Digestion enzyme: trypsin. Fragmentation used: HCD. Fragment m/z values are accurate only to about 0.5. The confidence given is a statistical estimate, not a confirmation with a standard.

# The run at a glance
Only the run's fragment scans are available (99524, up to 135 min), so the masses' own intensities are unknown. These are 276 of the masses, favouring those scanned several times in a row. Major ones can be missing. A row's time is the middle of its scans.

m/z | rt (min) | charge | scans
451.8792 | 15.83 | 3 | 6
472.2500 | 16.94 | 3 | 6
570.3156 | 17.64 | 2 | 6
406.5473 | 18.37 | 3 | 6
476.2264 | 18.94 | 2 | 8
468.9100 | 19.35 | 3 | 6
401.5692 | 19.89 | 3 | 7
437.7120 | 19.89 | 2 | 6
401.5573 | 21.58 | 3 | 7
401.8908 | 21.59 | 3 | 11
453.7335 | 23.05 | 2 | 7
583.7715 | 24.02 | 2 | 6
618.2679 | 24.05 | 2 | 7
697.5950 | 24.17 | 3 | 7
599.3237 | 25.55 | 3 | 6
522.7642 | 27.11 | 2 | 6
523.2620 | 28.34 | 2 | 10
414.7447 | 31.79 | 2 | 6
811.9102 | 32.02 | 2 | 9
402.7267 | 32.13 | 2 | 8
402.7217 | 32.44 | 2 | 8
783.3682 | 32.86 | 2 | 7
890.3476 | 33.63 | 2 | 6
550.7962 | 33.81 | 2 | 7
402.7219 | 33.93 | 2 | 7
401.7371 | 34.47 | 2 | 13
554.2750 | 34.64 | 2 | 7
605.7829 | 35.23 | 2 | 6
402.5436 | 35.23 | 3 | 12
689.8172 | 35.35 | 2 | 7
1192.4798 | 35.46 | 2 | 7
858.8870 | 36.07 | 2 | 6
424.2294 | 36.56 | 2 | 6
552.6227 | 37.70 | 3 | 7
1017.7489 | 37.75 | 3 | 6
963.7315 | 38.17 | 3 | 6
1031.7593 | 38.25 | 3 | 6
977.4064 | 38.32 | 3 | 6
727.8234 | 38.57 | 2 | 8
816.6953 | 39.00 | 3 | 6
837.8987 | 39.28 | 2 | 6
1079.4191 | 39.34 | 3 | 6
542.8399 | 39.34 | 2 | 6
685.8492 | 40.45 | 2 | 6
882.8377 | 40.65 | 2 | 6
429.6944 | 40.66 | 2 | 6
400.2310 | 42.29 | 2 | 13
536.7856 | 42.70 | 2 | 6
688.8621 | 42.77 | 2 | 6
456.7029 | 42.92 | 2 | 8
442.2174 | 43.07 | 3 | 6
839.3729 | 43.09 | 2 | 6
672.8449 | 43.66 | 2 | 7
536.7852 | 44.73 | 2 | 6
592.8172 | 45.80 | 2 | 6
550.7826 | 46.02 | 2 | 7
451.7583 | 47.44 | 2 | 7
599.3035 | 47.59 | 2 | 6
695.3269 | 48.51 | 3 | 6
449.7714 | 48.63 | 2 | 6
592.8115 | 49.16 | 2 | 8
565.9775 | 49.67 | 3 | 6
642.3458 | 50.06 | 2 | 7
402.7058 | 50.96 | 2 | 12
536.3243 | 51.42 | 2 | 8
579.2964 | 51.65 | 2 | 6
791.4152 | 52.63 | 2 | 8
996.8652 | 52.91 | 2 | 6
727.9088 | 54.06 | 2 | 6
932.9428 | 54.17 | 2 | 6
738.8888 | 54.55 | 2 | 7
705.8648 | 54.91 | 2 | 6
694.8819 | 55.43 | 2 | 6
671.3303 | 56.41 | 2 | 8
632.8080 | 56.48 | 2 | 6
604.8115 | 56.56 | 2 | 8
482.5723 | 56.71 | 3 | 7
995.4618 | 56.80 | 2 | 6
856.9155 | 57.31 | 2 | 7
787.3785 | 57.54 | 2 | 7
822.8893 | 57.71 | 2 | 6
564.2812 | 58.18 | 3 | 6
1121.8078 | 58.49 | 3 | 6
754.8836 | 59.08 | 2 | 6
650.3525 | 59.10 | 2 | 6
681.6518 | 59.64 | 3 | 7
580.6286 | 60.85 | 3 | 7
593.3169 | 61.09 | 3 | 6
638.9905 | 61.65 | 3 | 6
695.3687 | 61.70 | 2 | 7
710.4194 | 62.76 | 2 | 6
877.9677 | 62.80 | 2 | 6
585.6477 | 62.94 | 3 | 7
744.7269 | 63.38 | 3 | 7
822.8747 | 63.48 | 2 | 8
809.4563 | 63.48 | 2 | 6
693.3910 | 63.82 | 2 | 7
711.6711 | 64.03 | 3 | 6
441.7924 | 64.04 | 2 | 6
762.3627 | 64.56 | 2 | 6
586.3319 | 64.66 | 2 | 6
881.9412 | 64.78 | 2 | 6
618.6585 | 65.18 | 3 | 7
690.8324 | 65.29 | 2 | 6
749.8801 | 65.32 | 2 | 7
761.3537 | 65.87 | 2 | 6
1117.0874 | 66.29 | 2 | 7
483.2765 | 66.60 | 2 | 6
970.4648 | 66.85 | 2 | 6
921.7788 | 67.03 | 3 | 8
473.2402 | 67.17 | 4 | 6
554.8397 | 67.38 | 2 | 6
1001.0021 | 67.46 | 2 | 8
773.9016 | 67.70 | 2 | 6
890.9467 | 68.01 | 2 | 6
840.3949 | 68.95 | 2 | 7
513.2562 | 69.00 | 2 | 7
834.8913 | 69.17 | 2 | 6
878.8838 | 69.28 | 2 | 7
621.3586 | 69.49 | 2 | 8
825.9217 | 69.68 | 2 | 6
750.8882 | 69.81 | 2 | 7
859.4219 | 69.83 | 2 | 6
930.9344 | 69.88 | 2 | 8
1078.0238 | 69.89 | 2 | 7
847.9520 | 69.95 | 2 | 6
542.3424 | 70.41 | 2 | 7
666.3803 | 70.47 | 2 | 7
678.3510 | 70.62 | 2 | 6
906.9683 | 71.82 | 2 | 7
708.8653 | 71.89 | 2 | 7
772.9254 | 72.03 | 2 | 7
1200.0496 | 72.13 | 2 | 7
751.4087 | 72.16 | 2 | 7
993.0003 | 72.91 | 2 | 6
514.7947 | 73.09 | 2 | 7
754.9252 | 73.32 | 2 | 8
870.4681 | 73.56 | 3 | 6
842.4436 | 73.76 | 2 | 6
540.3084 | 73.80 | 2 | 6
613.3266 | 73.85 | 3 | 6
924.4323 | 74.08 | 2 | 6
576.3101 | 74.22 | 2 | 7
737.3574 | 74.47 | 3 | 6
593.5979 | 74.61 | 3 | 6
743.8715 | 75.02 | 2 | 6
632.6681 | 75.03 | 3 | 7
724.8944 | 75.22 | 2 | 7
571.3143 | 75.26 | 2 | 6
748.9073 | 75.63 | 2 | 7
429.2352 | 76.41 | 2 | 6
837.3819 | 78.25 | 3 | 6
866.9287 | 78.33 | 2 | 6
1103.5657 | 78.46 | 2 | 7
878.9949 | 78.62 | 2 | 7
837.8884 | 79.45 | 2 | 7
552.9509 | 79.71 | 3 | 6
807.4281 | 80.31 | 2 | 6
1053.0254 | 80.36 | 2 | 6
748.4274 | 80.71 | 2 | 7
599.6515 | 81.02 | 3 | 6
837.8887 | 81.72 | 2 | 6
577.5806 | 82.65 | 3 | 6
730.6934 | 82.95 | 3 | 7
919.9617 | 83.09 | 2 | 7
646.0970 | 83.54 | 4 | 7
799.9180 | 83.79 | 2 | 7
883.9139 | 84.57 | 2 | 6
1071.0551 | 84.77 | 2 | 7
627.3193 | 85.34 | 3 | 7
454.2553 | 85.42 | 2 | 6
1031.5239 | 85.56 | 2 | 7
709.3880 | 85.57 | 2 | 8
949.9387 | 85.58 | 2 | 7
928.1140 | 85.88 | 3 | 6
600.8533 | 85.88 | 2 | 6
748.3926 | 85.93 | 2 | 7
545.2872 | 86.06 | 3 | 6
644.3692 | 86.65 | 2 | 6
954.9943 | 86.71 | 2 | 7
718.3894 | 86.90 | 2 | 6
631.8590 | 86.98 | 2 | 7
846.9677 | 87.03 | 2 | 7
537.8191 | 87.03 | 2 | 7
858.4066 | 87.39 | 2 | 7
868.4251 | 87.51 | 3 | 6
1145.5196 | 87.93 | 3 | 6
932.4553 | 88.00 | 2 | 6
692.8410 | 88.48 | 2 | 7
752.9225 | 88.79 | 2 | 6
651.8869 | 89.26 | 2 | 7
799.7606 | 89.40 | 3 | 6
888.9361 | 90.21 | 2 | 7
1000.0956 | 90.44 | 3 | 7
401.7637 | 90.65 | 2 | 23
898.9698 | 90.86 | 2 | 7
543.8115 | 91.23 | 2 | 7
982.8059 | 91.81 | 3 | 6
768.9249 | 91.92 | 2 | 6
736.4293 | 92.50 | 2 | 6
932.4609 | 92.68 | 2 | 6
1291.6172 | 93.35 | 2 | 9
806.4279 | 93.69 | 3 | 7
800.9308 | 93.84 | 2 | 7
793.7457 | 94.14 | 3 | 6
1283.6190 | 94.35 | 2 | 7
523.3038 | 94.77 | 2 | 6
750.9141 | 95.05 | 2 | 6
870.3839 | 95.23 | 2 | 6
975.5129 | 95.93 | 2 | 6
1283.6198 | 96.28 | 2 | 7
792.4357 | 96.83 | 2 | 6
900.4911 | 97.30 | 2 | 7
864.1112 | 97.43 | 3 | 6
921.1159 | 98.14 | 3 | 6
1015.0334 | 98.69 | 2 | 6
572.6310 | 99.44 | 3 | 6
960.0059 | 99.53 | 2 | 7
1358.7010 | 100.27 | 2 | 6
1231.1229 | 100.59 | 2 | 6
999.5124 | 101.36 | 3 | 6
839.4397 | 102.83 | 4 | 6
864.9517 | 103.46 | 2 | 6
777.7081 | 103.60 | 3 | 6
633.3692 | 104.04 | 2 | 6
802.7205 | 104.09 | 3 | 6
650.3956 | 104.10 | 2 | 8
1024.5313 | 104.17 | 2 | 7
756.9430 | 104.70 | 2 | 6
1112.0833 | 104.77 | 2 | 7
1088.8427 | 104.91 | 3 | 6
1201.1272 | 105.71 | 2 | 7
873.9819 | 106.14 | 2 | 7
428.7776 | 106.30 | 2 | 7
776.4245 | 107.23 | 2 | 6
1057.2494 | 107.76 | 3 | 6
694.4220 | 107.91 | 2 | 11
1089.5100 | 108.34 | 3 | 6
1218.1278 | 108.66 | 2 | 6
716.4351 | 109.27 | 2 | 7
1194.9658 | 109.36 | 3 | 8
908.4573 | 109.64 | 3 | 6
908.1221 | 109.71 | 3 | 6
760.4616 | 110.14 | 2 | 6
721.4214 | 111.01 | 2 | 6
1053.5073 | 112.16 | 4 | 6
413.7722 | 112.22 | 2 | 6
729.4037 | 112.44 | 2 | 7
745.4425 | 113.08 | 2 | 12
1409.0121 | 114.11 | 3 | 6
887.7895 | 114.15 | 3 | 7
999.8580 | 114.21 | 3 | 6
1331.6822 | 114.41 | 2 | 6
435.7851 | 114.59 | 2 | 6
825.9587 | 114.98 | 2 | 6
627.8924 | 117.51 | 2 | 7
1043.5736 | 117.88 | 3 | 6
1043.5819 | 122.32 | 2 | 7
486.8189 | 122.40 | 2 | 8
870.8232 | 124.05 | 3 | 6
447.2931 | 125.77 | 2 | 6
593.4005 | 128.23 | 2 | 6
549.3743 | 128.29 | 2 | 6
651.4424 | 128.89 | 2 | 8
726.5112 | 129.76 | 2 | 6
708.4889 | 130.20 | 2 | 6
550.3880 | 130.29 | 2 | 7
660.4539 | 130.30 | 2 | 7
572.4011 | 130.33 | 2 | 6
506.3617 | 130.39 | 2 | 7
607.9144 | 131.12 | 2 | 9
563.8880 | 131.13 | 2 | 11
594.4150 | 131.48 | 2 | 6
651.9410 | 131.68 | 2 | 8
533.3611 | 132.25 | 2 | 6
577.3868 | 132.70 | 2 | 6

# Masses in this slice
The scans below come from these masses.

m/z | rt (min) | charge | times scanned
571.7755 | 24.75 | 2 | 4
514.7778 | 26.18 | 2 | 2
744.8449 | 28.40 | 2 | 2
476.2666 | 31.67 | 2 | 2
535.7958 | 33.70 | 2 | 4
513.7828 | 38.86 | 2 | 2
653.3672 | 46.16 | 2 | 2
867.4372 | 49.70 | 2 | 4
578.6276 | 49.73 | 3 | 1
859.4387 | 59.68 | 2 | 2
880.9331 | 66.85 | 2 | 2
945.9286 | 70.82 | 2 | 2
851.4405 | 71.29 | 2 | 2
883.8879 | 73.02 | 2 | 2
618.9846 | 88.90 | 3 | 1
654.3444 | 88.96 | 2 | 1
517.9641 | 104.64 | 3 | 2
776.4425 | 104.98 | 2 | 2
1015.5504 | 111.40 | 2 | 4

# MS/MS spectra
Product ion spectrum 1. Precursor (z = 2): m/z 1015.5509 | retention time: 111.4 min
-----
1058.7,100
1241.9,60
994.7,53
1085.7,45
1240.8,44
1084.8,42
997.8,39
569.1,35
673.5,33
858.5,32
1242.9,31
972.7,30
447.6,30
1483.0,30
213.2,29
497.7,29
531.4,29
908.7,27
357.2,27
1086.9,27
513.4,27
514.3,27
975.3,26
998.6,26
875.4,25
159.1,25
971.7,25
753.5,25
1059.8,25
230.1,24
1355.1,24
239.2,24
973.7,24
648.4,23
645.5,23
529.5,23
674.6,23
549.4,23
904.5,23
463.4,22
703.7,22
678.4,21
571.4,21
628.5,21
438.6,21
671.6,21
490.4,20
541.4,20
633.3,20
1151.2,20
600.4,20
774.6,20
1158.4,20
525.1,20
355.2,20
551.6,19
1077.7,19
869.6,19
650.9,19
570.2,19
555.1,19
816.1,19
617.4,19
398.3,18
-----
Ions assigned: no ion series assigned
Putative IDs: unassigned

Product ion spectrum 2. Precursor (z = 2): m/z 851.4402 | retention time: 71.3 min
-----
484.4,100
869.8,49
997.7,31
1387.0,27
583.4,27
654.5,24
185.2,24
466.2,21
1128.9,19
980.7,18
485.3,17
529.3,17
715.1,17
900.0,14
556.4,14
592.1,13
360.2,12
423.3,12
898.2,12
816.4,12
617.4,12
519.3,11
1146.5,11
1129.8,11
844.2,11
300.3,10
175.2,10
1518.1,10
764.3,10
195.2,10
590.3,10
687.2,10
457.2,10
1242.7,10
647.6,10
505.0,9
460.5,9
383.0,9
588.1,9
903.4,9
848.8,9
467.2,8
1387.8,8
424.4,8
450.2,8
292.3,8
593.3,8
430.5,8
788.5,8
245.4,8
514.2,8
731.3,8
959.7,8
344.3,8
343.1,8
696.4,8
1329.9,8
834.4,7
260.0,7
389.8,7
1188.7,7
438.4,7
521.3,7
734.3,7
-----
Ions assigned: 175.2 (y1); 484.4 (y4); 583.4 (y5); 654.5 (y6); 869.8 (y8); 997.7 (y9); 1128.9 (y10); 1242.7 (y11); 1329.9 (y12); 1387.0 (y13); 1518.1 (y14); 185.2 (b2); 460.5 (b5); 556.4 (b6-H2O); 687.2 (b7-H2O); 903.4 (b9-NH3); 816.4 (b8-NH3 or y15(2+)); 485.3 (y4 iso1); 1129.8 (y10 iso1); 1387.8 (y13 iso1)
Putative IDs:
  ALMGSNMQSQAVPLVR, confident

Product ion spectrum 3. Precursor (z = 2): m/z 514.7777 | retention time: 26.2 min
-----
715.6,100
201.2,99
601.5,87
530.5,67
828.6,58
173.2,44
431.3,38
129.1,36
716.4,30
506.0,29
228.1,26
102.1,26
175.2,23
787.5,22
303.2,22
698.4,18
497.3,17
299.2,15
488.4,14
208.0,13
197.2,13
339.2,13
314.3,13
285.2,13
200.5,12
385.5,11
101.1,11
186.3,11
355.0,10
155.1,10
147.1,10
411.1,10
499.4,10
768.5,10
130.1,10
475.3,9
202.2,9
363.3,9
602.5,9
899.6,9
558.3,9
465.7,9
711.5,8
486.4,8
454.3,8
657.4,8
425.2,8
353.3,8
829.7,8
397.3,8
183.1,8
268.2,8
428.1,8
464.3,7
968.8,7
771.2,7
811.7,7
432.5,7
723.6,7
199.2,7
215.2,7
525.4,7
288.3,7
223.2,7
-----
Ions assigned: 175.2 (y1); 303.2 (y2); 431.3 (y3); 530.5 (y4); 601.5 (y5); 715.6 (y6); 828.6 (y7); 201.2 (b2); 314.3 (b3); 428.1 (b4); 499.4 (b5); 285.2 (y2-H2O); 811.7 (y7-NH3); 183.1 (b2-H2O); 173.2 (a2); 698.4 (y6-NH3 or a7); 506.0 (p-H2O(2+)); 602.5 (y5 iso1); 716.4 (y6 iso1); 829.7 (y7 iso1)
Putative IDs:
  AELNAVQQR, confident

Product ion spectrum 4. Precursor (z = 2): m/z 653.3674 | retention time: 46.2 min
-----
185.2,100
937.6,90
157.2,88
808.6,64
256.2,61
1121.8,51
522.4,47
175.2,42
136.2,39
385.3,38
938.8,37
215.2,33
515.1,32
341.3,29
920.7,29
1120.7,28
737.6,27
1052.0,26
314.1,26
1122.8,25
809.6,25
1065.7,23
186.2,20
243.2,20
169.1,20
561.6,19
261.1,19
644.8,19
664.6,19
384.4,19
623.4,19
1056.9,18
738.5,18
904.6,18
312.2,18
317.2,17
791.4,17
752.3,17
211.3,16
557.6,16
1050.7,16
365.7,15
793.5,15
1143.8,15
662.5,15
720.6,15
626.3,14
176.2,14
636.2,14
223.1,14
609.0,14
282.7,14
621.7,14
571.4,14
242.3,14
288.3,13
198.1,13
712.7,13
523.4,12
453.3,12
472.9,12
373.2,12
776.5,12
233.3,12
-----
Ions assigned: 175.2 (y1); 312.2 (y2); 522.4 (y4); 623.4 (y5); 737.6 (y6); 808.6 (y7); 937.6 (y8); 1050.7 (y9); 1121.8 (y10); 561.6 (y10(2+)); 185.2 (b2); 256.2 (b3); 157.2 (a2); 341.3 (a4); 523.4 (y4 iso1); 809.6 (y7 iso1); 938.8 (y8 iso1); 1122.8 (y10 iso1)
Putative IDs:
  AIALEANTPIHR, confident

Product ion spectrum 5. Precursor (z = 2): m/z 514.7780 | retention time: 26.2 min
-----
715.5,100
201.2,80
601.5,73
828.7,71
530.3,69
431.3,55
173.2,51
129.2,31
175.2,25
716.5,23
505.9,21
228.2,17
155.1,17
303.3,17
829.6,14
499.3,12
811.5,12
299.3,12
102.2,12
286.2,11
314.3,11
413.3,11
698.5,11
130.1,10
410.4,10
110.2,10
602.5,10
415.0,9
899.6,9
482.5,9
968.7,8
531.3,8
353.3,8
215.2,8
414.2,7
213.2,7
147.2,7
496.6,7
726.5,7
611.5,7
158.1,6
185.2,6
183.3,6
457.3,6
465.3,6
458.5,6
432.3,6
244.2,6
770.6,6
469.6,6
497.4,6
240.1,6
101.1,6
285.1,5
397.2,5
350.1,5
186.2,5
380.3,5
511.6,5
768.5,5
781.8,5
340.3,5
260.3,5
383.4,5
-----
The same precursor as scan 3 and at about the same time. Shared peaks include that scan's b5, y1, y2, y3, y4, y5, y6 and y7.
Ions assigned: 175.2 (y1); 303.3 (y2); 431.3 (y3); 530.3 (y4); 601.5 (y5); 715.5 (y6); 828.7 (y7); 415.0 (y7(2+)); 201.2 (b2); 314.3 (b3); 499.3 (b5); 726.5 (b7); 158.1 (y1-NH3); 285.1 (y2-H2O); 413.3 (y3-H2O); 811.5 (y7-NH3); 183.3 (b2-H2O); 173.2 (a2); 286.2 (a3 or y2-NH3); 698.5 (y6-NH3 or a7); 505.9 (p-H2O(2+)); 432.3 (y3 iso1); 531.3 (y4 iso1); 602.5 (y5 iso1); 716.5 (y6 iso1); 829.6 (y7 iso1)
Putative IDs:
  AELNAVQQR, confident

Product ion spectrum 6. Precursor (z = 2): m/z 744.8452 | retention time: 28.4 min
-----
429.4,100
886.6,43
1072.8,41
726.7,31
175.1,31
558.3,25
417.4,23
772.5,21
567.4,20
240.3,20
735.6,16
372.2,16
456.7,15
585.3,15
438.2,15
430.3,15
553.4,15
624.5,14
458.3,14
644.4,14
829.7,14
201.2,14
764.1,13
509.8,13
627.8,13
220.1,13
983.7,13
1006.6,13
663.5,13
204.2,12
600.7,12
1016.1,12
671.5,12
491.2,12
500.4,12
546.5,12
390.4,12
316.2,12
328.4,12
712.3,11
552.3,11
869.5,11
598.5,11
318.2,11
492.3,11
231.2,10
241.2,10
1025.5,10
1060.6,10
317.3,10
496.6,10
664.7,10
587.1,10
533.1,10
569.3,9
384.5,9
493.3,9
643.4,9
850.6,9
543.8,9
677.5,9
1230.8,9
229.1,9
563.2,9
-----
Ions assigned: 429.4 (y4); 558.3 (y5); 671.5 (y6); 772.5 (y7); 829.7 (y8); 886.6 (y9); 1072.8 (y11); 1230.8 (y13); 316.2 (b3); 417.4 (b4); 1060.6 (b11); 869.5 (y9-NH3); 585.3 (b6-H2O); 231.2 (a2); 430.3 (y4 iso1)
Putative IDs:
  EEGTGEGGTLEPGQK, confident

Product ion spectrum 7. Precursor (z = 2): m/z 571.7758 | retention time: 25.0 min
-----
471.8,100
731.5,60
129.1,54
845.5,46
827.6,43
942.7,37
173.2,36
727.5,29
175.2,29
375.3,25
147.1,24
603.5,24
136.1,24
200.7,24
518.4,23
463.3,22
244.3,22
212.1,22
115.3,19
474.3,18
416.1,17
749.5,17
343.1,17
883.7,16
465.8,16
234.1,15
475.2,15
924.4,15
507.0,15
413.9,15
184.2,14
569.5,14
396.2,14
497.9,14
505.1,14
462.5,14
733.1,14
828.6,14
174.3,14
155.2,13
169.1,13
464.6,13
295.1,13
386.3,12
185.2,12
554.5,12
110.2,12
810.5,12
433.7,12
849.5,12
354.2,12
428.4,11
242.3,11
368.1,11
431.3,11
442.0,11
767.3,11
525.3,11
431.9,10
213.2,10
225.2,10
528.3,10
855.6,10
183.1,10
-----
Ions assigned: 175.2 (y1); 375.3 (y3); 474.3 (y4); 603.5 (y5); 731.5 (y7); 845.5 (y8); 942.7 (y9); 471.8 (y9(2+)); 183.1 (b2-H2O); 173.2 (a2)
Putative IDs:
  EAPNGAEVAER, confident

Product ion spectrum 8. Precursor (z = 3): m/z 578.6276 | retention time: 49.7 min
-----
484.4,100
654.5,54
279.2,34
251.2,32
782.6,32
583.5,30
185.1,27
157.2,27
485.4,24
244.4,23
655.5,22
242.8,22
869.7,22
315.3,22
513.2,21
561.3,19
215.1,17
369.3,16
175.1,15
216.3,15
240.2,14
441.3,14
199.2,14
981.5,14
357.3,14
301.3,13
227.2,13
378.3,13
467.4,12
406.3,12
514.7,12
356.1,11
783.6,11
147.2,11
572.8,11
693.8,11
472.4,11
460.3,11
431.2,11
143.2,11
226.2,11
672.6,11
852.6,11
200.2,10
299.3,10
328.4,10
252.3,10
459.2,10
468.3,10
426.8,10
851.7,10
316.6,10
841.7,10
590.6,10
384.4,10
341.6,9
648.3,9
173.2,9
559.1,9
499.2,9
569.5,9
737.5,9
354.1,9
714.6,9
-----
Compared with scan 2, the neutral mass is about 32.00 Da heavier. Shared peaks include that scan's b2, y1, y4, y5, y6 and y8.
Ions assigned: 175.1 (y1); 484.4 (y4); 583.5 (y5); 654.5 (y6); 782.6 (y7); 869.7 (y8); 185.1 (b2); 467.4 (y4-NH3); 369.3 (y3-H2O or b7(2+)); 485.4 (y4 iso1); 655.5 (y6 iso1); 783.6 (y7 iso1)
Putative IDs:
  ALM[Oxidation]GSNM[Oxidation]QSQAVPLVR, confident

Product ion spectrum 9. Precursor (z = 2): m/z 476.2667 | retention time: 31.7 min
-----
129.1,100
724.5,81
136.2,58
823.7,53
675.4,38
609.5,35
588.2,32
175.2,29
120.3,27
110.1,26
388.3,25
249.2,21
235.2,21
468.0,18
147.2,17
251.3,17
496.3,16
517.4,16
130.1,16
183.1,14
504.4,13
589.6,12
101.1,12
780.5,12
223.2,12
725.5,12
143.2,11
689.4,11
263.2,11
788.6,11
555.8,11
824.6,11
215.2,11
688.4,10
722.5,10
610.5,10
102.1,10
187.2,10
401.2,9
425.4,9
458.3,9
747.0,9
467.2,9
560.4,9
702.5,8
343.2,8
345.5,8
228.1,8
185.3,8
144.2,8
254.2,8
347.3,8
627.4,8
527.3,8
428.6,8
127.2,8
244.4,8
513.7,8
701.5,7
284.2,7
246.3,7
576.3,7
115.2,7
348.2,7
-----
Ions assigned: 175.2 (y1); 425.4 (y3); 496.3 (y4); 609.5 (y5); 724.5 (y6); 823.7 (y7); 343.2 (b3); 101.1 (a1); 467.2 (p-H2O(2+)); 136.2 (imm. Y); 610.5 (y5 iso1); 725.5 (y6 iso1); 824.6 (y7 iso1)
Putative IDs:
  KVDIASYR, confident

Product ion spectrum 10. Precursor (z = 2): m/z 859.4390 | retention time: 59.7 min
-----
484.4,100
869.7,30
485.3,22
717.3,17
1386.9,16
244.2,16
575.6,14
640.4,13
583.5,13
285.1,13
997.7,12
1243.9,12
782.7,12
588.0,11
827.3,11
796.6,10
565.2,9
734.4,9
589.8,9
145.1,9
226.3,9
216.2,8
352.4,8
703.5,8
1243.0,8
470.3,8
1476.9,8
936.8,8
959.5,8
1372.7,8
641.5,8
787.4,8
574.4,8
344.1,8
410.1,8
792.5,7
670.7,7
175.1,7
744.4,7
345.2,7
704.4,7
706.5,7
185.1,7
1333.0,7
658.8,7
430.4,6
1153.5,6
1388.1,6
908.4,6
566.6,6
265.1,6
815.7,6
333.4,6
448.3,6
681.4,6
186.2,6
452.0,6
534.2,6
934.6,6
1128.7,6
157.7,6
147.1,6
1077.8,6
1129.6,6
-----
Compared with scan 8, the neutral mass is about 16.00 Da lighter. Recurring here: that scan's y4, y5, y7 and y8.
Ions assigned: 484.4 (y4); 583.5 (y5); 782.7 (y7); 869.7 (y8); 997.7 (y9); 1128.7 (y10); 565.2 (y10(2+)); 1243.0 (y11); 1386.9 (y13); 566.6 (y5-NH3); 703.5 (b7-H2O); 448.3 (a5); 485.3 (y4 iso1); 1388.1 (y13 iso1)
Putative IDs:
  ALM[Oxidation]GSNMQSQAVPLVR, fairly confident
  ALMGSNM[Oxidation]QSQAVPLVR, doubtful

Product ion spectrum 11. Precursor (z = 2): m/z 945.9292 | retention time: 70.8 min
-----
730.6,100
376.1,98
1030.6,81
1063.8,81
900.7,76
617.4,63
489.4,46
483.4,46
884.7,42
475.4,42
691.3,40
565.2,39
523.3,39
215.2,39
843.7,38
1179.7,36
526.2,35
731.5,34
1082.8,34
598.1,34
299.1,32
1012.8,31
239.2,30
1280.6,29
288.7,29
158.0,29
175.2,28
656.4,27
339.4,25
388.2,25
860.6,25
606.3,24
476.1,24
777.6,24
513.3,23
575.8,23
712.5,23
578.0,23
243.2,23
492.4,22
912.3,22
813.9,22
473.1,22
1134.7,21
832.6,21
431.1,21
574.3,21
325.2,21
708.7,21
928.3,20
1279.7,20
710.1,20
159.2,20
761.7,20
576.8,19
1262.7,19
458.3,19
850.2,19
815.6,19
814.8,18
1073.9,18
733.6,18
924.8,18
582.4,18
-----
Ions assigned: no ion series assigned
Putative IDs: unidentified

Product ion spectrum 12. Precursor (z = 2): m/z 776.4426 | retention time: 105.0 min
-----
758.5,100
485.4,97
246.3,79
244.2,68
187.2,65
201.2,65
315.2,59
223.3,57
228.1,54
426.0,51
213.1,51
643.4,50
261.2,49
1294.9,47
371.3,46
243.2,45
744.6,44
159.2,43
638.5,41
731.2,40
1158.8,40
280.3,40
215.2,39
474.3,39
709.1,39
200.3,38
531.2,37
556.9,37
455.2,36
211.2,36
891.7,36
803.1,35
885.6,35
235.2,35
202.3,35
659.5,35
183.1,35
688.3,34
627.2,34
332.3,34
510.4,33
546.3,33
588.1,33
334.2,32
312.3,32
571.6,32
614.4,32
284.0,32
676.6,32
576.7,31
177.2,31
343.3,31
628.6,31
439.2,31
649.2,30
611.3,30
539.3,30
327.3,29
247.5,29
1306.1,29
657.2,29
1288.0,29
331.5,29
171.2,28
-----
Ions assigned: 244.2 (y2); 485.4 (y4); 614.4 (y5); 1294.9 (y11); 327.3 (a3)
Putative IDs:
  WAPVELIEELKPK, fairly confident

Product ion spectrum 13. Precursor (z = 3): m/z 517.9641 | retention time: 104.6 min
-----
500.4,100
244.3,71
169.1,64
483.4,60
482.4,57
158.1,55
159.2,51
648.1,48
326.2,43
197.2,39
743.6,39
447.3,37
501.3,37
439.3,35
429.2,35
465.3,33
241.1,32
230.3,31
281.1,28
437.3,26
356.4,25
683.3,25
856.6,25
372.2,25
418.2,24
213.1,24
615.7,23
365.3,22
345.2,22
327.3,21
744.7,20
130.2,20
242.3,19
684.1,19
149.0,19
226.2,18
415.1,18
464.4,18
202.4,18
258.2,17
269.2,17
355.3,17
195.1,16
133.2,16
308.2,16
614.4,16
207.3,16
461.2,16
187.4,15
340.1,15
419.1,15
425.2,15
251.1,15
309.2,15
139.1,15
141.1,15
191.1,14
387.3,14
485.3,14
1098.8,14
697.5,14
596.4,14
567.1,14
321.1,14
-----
Ions assigned: 244.3 (y2); 372.2 (y3); 614.4 (y5); 743.6 (y6); 856.6 (y7); 429.2 (y7(2+)); 1098.8 (y9); 648.1 (y11(2+)); 258.2 (b2); 226.2 (y2-H2O); 596.4 (y5-H2O); 230.3 (a2); 355.3 (b3 or y3-NH3); 485.3 (y4 or y8(2+)); 744.7 (y6 iso1)
Putative IDs:
  WAPVELIEELKPK, confident

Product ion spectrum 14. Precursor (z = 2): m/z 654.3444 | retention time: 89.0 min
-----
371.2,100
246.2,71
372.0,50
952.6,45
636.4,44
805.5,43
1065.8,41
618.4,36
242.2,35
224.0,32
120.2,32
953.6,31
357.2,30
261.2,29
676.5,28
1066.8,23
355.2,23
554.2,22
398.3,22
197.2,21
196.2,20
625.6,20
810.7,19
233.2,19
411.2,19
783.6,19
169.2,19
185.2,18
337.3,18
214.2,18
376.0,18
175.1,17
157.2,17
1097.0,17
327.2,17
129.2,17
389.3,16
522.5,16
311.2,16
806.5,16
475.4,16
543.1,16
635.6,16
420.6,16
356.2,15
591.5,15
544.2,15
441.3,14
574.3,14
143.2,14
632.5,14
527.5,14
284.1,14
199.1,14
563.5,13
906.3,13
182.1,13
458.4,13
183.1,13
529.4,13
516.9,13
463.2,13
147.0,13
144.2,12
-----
Ions assigned: 175.1 (y1); 246.2 (y2); 458.4 (y4); 529.4 (y5); 676.5 (y6); 805.5 (y7); 952.6 (y8); 1065.8 (y9); 242.2 (b2); 355.2 (b3); 157.2 (y1-H2O); 441.3 (y4-NH3); 337.3 (b3-H2O); 214.2 (a2); 327.2 (a3); 120.2 (imm. F); 806.5 (y7 iso1); 953.6 (y8 iso1); 1066.8 (y9 iso1)
Putative IDs:
  QILFEFAPDAR as its M+1 isotope, confident

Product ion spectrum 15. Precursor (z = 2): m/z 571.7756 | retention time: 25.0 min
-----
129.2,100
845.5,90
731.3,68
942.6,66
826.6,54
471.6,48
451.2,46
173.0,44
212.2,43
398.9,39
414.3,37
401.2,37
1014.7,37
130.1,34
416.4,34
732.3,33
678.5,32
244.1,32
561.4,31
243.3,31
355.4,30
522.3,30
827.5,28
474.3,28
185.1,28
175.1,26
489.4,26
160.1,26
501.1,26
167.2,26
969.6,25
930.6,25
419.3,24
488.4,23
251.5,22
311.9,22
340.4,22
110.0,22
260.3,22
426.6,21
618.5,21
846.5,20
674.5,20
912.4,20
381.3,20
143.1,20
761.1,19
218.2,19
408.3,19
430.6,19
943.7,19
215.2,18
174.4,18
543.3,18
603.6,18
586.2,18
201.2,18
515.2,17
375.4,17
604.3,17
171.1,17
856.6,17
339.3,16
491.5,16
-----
The same precursor as scan 7 and at about the same time. Recurring here: scan 7's y1, y3, y4, y5, y7, y8 and y9.
Ions assigned: 175.1 (y1); 375.4 (y3); 474.3 (y4); 603.6 (y5); 674.5 (y6); 731.3 (y7); 845.5 (y8); 942.6 (y9); 201.2 (b2); 586.2 (y5-NH3); 451.2 (b5-H2O); 522.3 (b6-H2O); 173.0 (a2); 732.3 (y7 iso1); 846.5 (y8 iso1); 943.7 (y9 iso1)
Putative IDs:
  EAPNGAEVAER, confident

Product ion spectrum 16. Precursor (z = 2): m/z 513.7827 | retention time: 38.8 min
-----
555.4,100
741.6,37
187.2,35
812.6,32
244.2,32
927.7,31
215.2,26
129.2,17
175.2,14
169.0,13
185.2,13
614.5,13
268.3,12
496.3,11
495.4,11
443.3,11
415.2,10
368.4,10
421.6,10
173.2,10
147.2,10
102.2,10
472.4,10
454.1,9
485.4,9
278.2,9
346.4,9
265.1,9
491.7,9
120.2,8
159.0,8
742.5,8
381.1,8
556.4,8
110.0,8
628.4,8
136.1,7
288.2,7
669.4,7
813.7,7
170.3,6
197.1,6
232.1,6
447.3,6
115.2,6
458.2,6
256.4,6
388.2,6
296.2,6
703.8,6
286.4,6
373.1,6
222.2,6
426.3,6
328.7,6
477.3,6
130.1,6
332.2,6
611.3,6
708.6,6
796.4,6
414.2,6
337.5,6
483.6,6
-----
Ions assigned: 175.2 (y1); 555.4 (y5); 741.6 (y7); 812.6 (y8); 927.7 (y9); 215.2 (b2); 472.4 (b5); 197.1 (b2-H2O); 268.3 (b3-H2O); 187.2 (a2); 556.4 (y5 iso1); 742.5 (y7 iso1); 813.7 (y8 iso1)
Putative IDs:
  VDAGEPAVIR, confident

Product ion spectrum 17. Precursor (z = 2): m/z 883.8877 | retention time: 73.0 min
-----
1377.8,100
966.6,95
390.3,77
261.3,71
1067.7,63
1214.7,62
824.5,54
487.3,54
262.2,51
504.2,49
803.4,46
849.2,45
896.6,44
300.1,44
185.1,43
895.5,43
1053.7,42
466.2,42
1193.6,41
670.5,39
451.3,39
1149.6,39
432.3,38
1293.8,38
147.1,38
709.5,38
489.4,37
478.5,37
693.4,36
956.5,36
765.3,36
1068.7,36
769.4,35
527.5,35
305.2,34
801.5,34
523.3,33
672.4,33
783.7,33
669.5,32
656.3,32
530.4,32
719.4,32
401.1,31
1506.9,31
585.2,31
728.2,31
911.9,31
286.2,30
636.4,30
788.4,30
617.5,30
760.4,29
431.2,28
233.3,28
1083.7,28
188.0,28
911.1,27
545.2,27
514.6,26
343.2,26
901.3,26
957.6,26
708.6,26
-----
Ions assigned: 523.3 (y4); 709.5 (y6); 824.5 (y7); 895.5 (y8); 966.6 (y9); 1067.7 (y10); 1214.7 (y11); 1377.8 (y12); 1506.9 (y13); 261.3 (b2); 390.3 (b3); 801.5 (b6); 343.2 (y3-NH3); 233.3 (a2); 1068.7 (y10 iso1)
Putative IDs:
  M[Oxidation]LEYFTAADADYGQR, confident

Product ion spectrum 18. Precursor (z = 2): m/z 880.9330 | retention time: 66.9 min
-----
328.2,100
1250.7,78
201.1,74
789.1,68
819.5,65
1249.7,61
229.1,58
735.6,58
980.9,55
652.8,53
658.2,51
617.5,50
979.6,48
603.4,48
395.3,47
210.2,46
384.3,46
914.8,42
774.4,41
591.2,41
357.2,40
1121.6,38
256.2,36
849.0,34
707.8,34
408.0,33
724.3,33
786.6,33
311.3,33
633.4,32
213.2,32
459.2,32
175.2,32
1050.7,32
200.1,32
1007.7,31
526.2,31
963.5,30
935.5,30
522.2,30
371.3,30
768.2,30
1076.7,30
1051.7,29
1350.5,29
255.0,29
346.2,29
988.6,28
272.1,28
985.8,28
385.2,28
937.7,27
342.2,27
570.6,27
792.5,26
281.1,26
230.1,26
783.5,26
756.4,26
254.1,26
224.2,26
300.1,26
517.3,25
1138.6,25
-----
Ions assigned: 175.2 (y1); 603.4 (y5); 819.5 (y7); 979.6 (y8); 1050.7 (y9); 526.2 (y9(2+)); 1121.6 (y10); 1249.7 (y11); 229.1 (b2); 328.2 (b3); 272.1 (y2-NH3); 384.3 (y3-H2O); 201.1 (a2); 300.1 (a3)
Putative IDs:
  DLVLAQAAC[Carbamidomethyl]TDSNINR, confident

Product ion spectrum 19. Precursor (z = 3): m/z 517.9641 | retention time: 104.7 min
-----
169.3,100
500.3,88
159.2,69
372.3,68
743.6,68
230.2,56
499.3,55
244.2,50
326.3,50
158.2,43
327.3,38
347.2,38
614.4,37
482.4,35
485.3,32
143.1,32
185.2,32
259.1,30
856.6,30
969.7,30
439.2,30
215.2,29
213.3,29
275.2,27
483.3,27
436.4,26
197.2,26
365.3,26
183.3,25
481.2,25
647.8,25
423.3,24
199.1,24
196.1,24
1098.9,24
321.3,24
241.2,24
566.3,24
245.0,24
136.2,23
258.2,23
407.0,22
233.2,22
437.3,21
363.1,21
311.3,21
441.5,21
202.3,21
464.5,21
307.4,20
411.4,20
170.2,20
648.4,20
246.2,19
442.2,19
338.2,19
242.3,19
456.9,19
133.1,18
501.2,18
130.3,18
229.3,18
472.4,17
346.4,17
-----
Same precursor as scan 13 and at about the same time. Shared peaks include that scan's b2, y2, y5, y6, y7 and y11(2+).
Ions assigned: 244.2 (y2); 614.4 (y5); 743.6 (y6); 856.6 (y7); 969.7 (y8); 647.8 (y11(2+)); 258.2 (b2); 230.2 (a2); 372.3 (y3 or y6(2+)); 485.3 (y4 or y8(2+)); 159.2 (imm. W)
Putative IDs:
  WAPVELIEELKPK, confident

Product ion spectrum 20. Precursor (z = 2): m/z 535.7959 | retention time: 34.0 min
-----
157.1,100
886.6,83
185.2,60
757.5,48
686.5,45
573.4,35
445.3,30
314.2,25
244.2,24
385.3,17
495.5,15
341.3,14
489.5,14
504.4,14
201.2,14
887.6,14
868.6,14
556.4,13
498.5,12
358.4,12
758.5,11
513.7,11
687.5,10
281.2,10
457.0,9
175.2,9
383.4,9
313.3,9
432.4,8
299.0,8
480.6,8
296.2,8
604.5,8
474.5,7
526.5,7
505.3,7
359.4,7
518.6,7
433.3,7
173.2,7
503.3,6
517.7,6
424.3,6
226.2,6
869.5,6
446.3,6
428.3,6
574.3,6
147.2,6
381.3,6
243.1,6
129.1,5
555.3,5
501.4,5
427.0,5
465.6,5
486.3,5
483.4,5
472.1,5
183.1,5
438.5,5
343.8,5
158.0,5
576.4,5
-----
Ions assigned: 147.2 (y1); 244.2 (y2); 358.4 (y3); 445.3 (y4); 573.4 (y5); 686.5 (y6); 343.8 (y6(2+)); 757.5 (y7); 886.6 (y8); 185.2 (b2); 314.2 (b3); 385.3 (b4); 129.1 (y1-H2O); 226.2 (y2-H2O); 341.3 (y3-NH3); 428.3 (y4-NH3); 555.3 (y5-H2O); 556.4 (y5-NH3); 868.6 (y8-H2O); 296.2 (b3-H2O); 157.1 (a2); 446.3 (y4 iso1); 574.3 (y5 iso1); 687.5 (y6 iso1); 758.5 (y7 iso1); 887.6 (y8 iso1)
Putative IDs:
  ALEALQSNPK, confident

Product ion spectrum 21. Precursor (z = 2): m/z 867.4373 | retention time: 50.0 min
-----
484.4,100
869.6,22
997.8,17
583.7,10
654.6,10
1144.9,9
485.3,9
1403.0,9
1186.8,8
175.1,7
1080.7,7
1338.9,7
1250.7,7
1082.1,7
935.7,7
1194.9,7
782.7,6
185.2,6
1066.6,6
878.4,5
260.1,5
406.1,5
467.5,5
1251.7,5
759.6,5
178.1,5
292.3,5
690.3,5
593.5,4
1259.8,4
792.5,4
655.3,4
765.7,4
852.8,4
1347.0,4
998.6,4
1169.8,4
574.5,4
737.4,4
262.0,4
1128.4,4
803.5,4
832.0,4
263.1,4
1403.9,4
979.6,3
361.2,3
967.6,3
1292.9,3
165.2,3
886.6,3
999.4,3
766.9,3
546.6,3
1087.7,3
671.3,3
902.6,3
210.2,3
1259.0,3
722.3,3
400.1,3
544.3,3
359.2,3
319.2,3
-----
Same neutral mass as scan 8, at another charge and at about the same time. Shared peaks include that scan's b2, y1, y4, y5, y6, y7 and y8.
Ions assigned: 175.1 (y1); 484.4 (y4); 583.7 (y5); 654.6 (y6); 782.7 (y7); 869.6 (y8); 997.8 (y9); 1144.9 (y10); 1259.0 (y11); 1403.0 (y13); 185.2 (b2); 737.4 (b7); 1080.7 (b10); 1250.7 (b12); 467.5 (y4-NH3); 765.7 (y7-NH3); 485.3 (y4 iso1); 998.6 (y9 iso1); 1251.7 (b12 iso1); 1403.9 (y13 iso1)
Putative IDs:
  ALM[Oxidation]GSNM[Oxidation]QSQAVPLVR, confident

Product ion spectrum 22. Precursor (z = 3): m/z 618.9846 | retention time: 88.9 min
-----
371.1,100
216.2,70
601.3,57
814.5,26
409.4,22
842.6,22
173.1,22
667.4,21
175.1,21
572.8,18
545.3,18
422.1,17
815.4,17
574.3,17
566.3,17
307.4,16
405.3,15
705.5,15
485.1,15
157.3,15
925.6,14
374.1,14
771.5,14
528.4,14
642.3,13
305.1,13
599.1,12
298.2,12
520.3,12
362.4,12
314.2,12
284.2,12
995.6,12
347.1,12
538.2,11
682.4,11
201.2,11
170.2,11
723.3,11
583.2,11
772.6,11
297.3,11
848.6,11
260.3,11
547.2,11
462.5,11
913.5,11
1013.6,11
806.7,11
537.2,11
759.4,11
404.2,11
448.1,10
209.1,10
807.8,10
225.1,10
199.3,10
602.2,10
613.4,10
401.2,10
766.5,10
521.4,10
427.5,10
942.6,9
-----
Ions assigned: 175.1 (y1); 409.4 (y3); 538.2 (y4); 667.4 (y5); 814.5 (y6); 942.6 (y7); 1013.6 (y8); 771.5 (b7); 842.6 (b8); 913.5 (b9); 520.3 (y4-H2O); 613.4 (p-H2O(3+)); 815.4 (y6 iso1)
Putative IDs:
  IGVKPEFAAQFEESFR, confident

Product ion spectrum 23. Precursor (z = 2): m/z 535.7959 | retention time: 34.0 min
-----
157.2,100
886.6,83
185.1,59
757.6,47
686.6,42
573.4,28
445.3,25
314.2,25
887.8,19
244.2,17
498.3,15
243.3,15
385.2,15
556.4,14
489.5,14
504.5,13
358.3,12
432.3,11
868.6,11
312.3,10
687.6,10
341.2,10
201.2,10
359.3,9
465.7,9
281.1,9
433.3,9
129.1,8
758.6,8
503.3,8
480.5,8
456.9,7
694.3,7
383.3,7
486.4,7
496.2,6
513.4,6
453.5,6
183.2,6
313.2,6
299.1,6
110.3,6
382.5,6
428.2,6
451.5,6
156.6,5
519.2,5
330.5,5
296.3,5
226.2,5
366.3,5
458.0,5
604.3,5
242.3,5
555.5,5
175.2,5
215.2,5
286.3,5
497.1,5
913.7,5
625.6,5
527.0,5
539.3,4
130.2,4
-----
Same precursor as scan 20 and at about the same time. Recurring here: scan 20's b4, y2, y3, y4, y5, y6, y7 and y8.
Ions assigned: 244.2 (y2); 358.3 (y3); 445.3 (y4); 573.4 (y5); 686.6 (y6); 757.6 (y7); 886.6 (y8); 185.1 (b2); 314.2 (b3); 385.2 (b4); 498.3 (b5); 129.1 (y1-H2O); 226.2 (y2-H2O); 341.2 (y3-NH3); 556.4 (y5-NH3); 868.6 (y8-H2O); 296.3 (b3-H2O); 157.2 (a2); 286.3 (a3); 527.0 (p-H2O(2+)); 687.6 (y6 iso1); 758.6 (y7 iso1); 887.8 (y8 iso1)
Putative IDs:
  ALEALQSNPK, confident

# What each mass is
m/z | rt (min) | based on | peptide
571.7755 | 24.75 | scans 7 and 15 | EAPNGAEVAER
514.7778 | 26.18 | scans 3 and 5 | AELNAVQQR
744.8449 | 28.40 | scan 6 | EEGTGEGGTLEPGQK
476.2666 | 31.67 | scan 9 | KVDIASYR
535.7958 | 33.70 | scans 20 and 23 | ALEALQSNPK
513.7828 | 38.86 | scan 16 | VDAGEPAVIR
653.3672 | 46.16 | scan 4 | AIALEANTPIHR
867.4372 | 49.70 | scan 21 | ALM[Oxidation]GSNM[Oxidation]QSQAVPLVR
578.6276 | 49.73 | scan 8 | ALM[Oxidation]GSNM[Oxidation]QSQAVPLVR
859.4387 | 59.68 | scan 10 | ALM[Oxidation]GSNMQSQAVPLVR (site uncertain)
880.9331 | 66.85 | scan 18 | DLVLAQAAC[Carbamidomethyl]TDSNINR
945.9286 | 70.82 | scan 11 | not assigned
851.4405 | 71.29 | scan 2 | ALMGSNMQSQAVPLVR
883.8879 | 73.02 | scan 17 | M[Oxidation]LEYFTAADADYGQR
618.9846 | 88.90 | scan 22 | IGVKPEFAAQFEESFR
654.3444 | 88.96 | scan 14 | QILFEFAPDAR as its M+1 isotope
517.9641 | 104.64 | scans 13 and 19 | WAPVELIEELKPK
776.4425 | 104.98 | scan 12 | WAPVELIEELKPK
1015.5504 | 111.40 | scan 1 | not assigned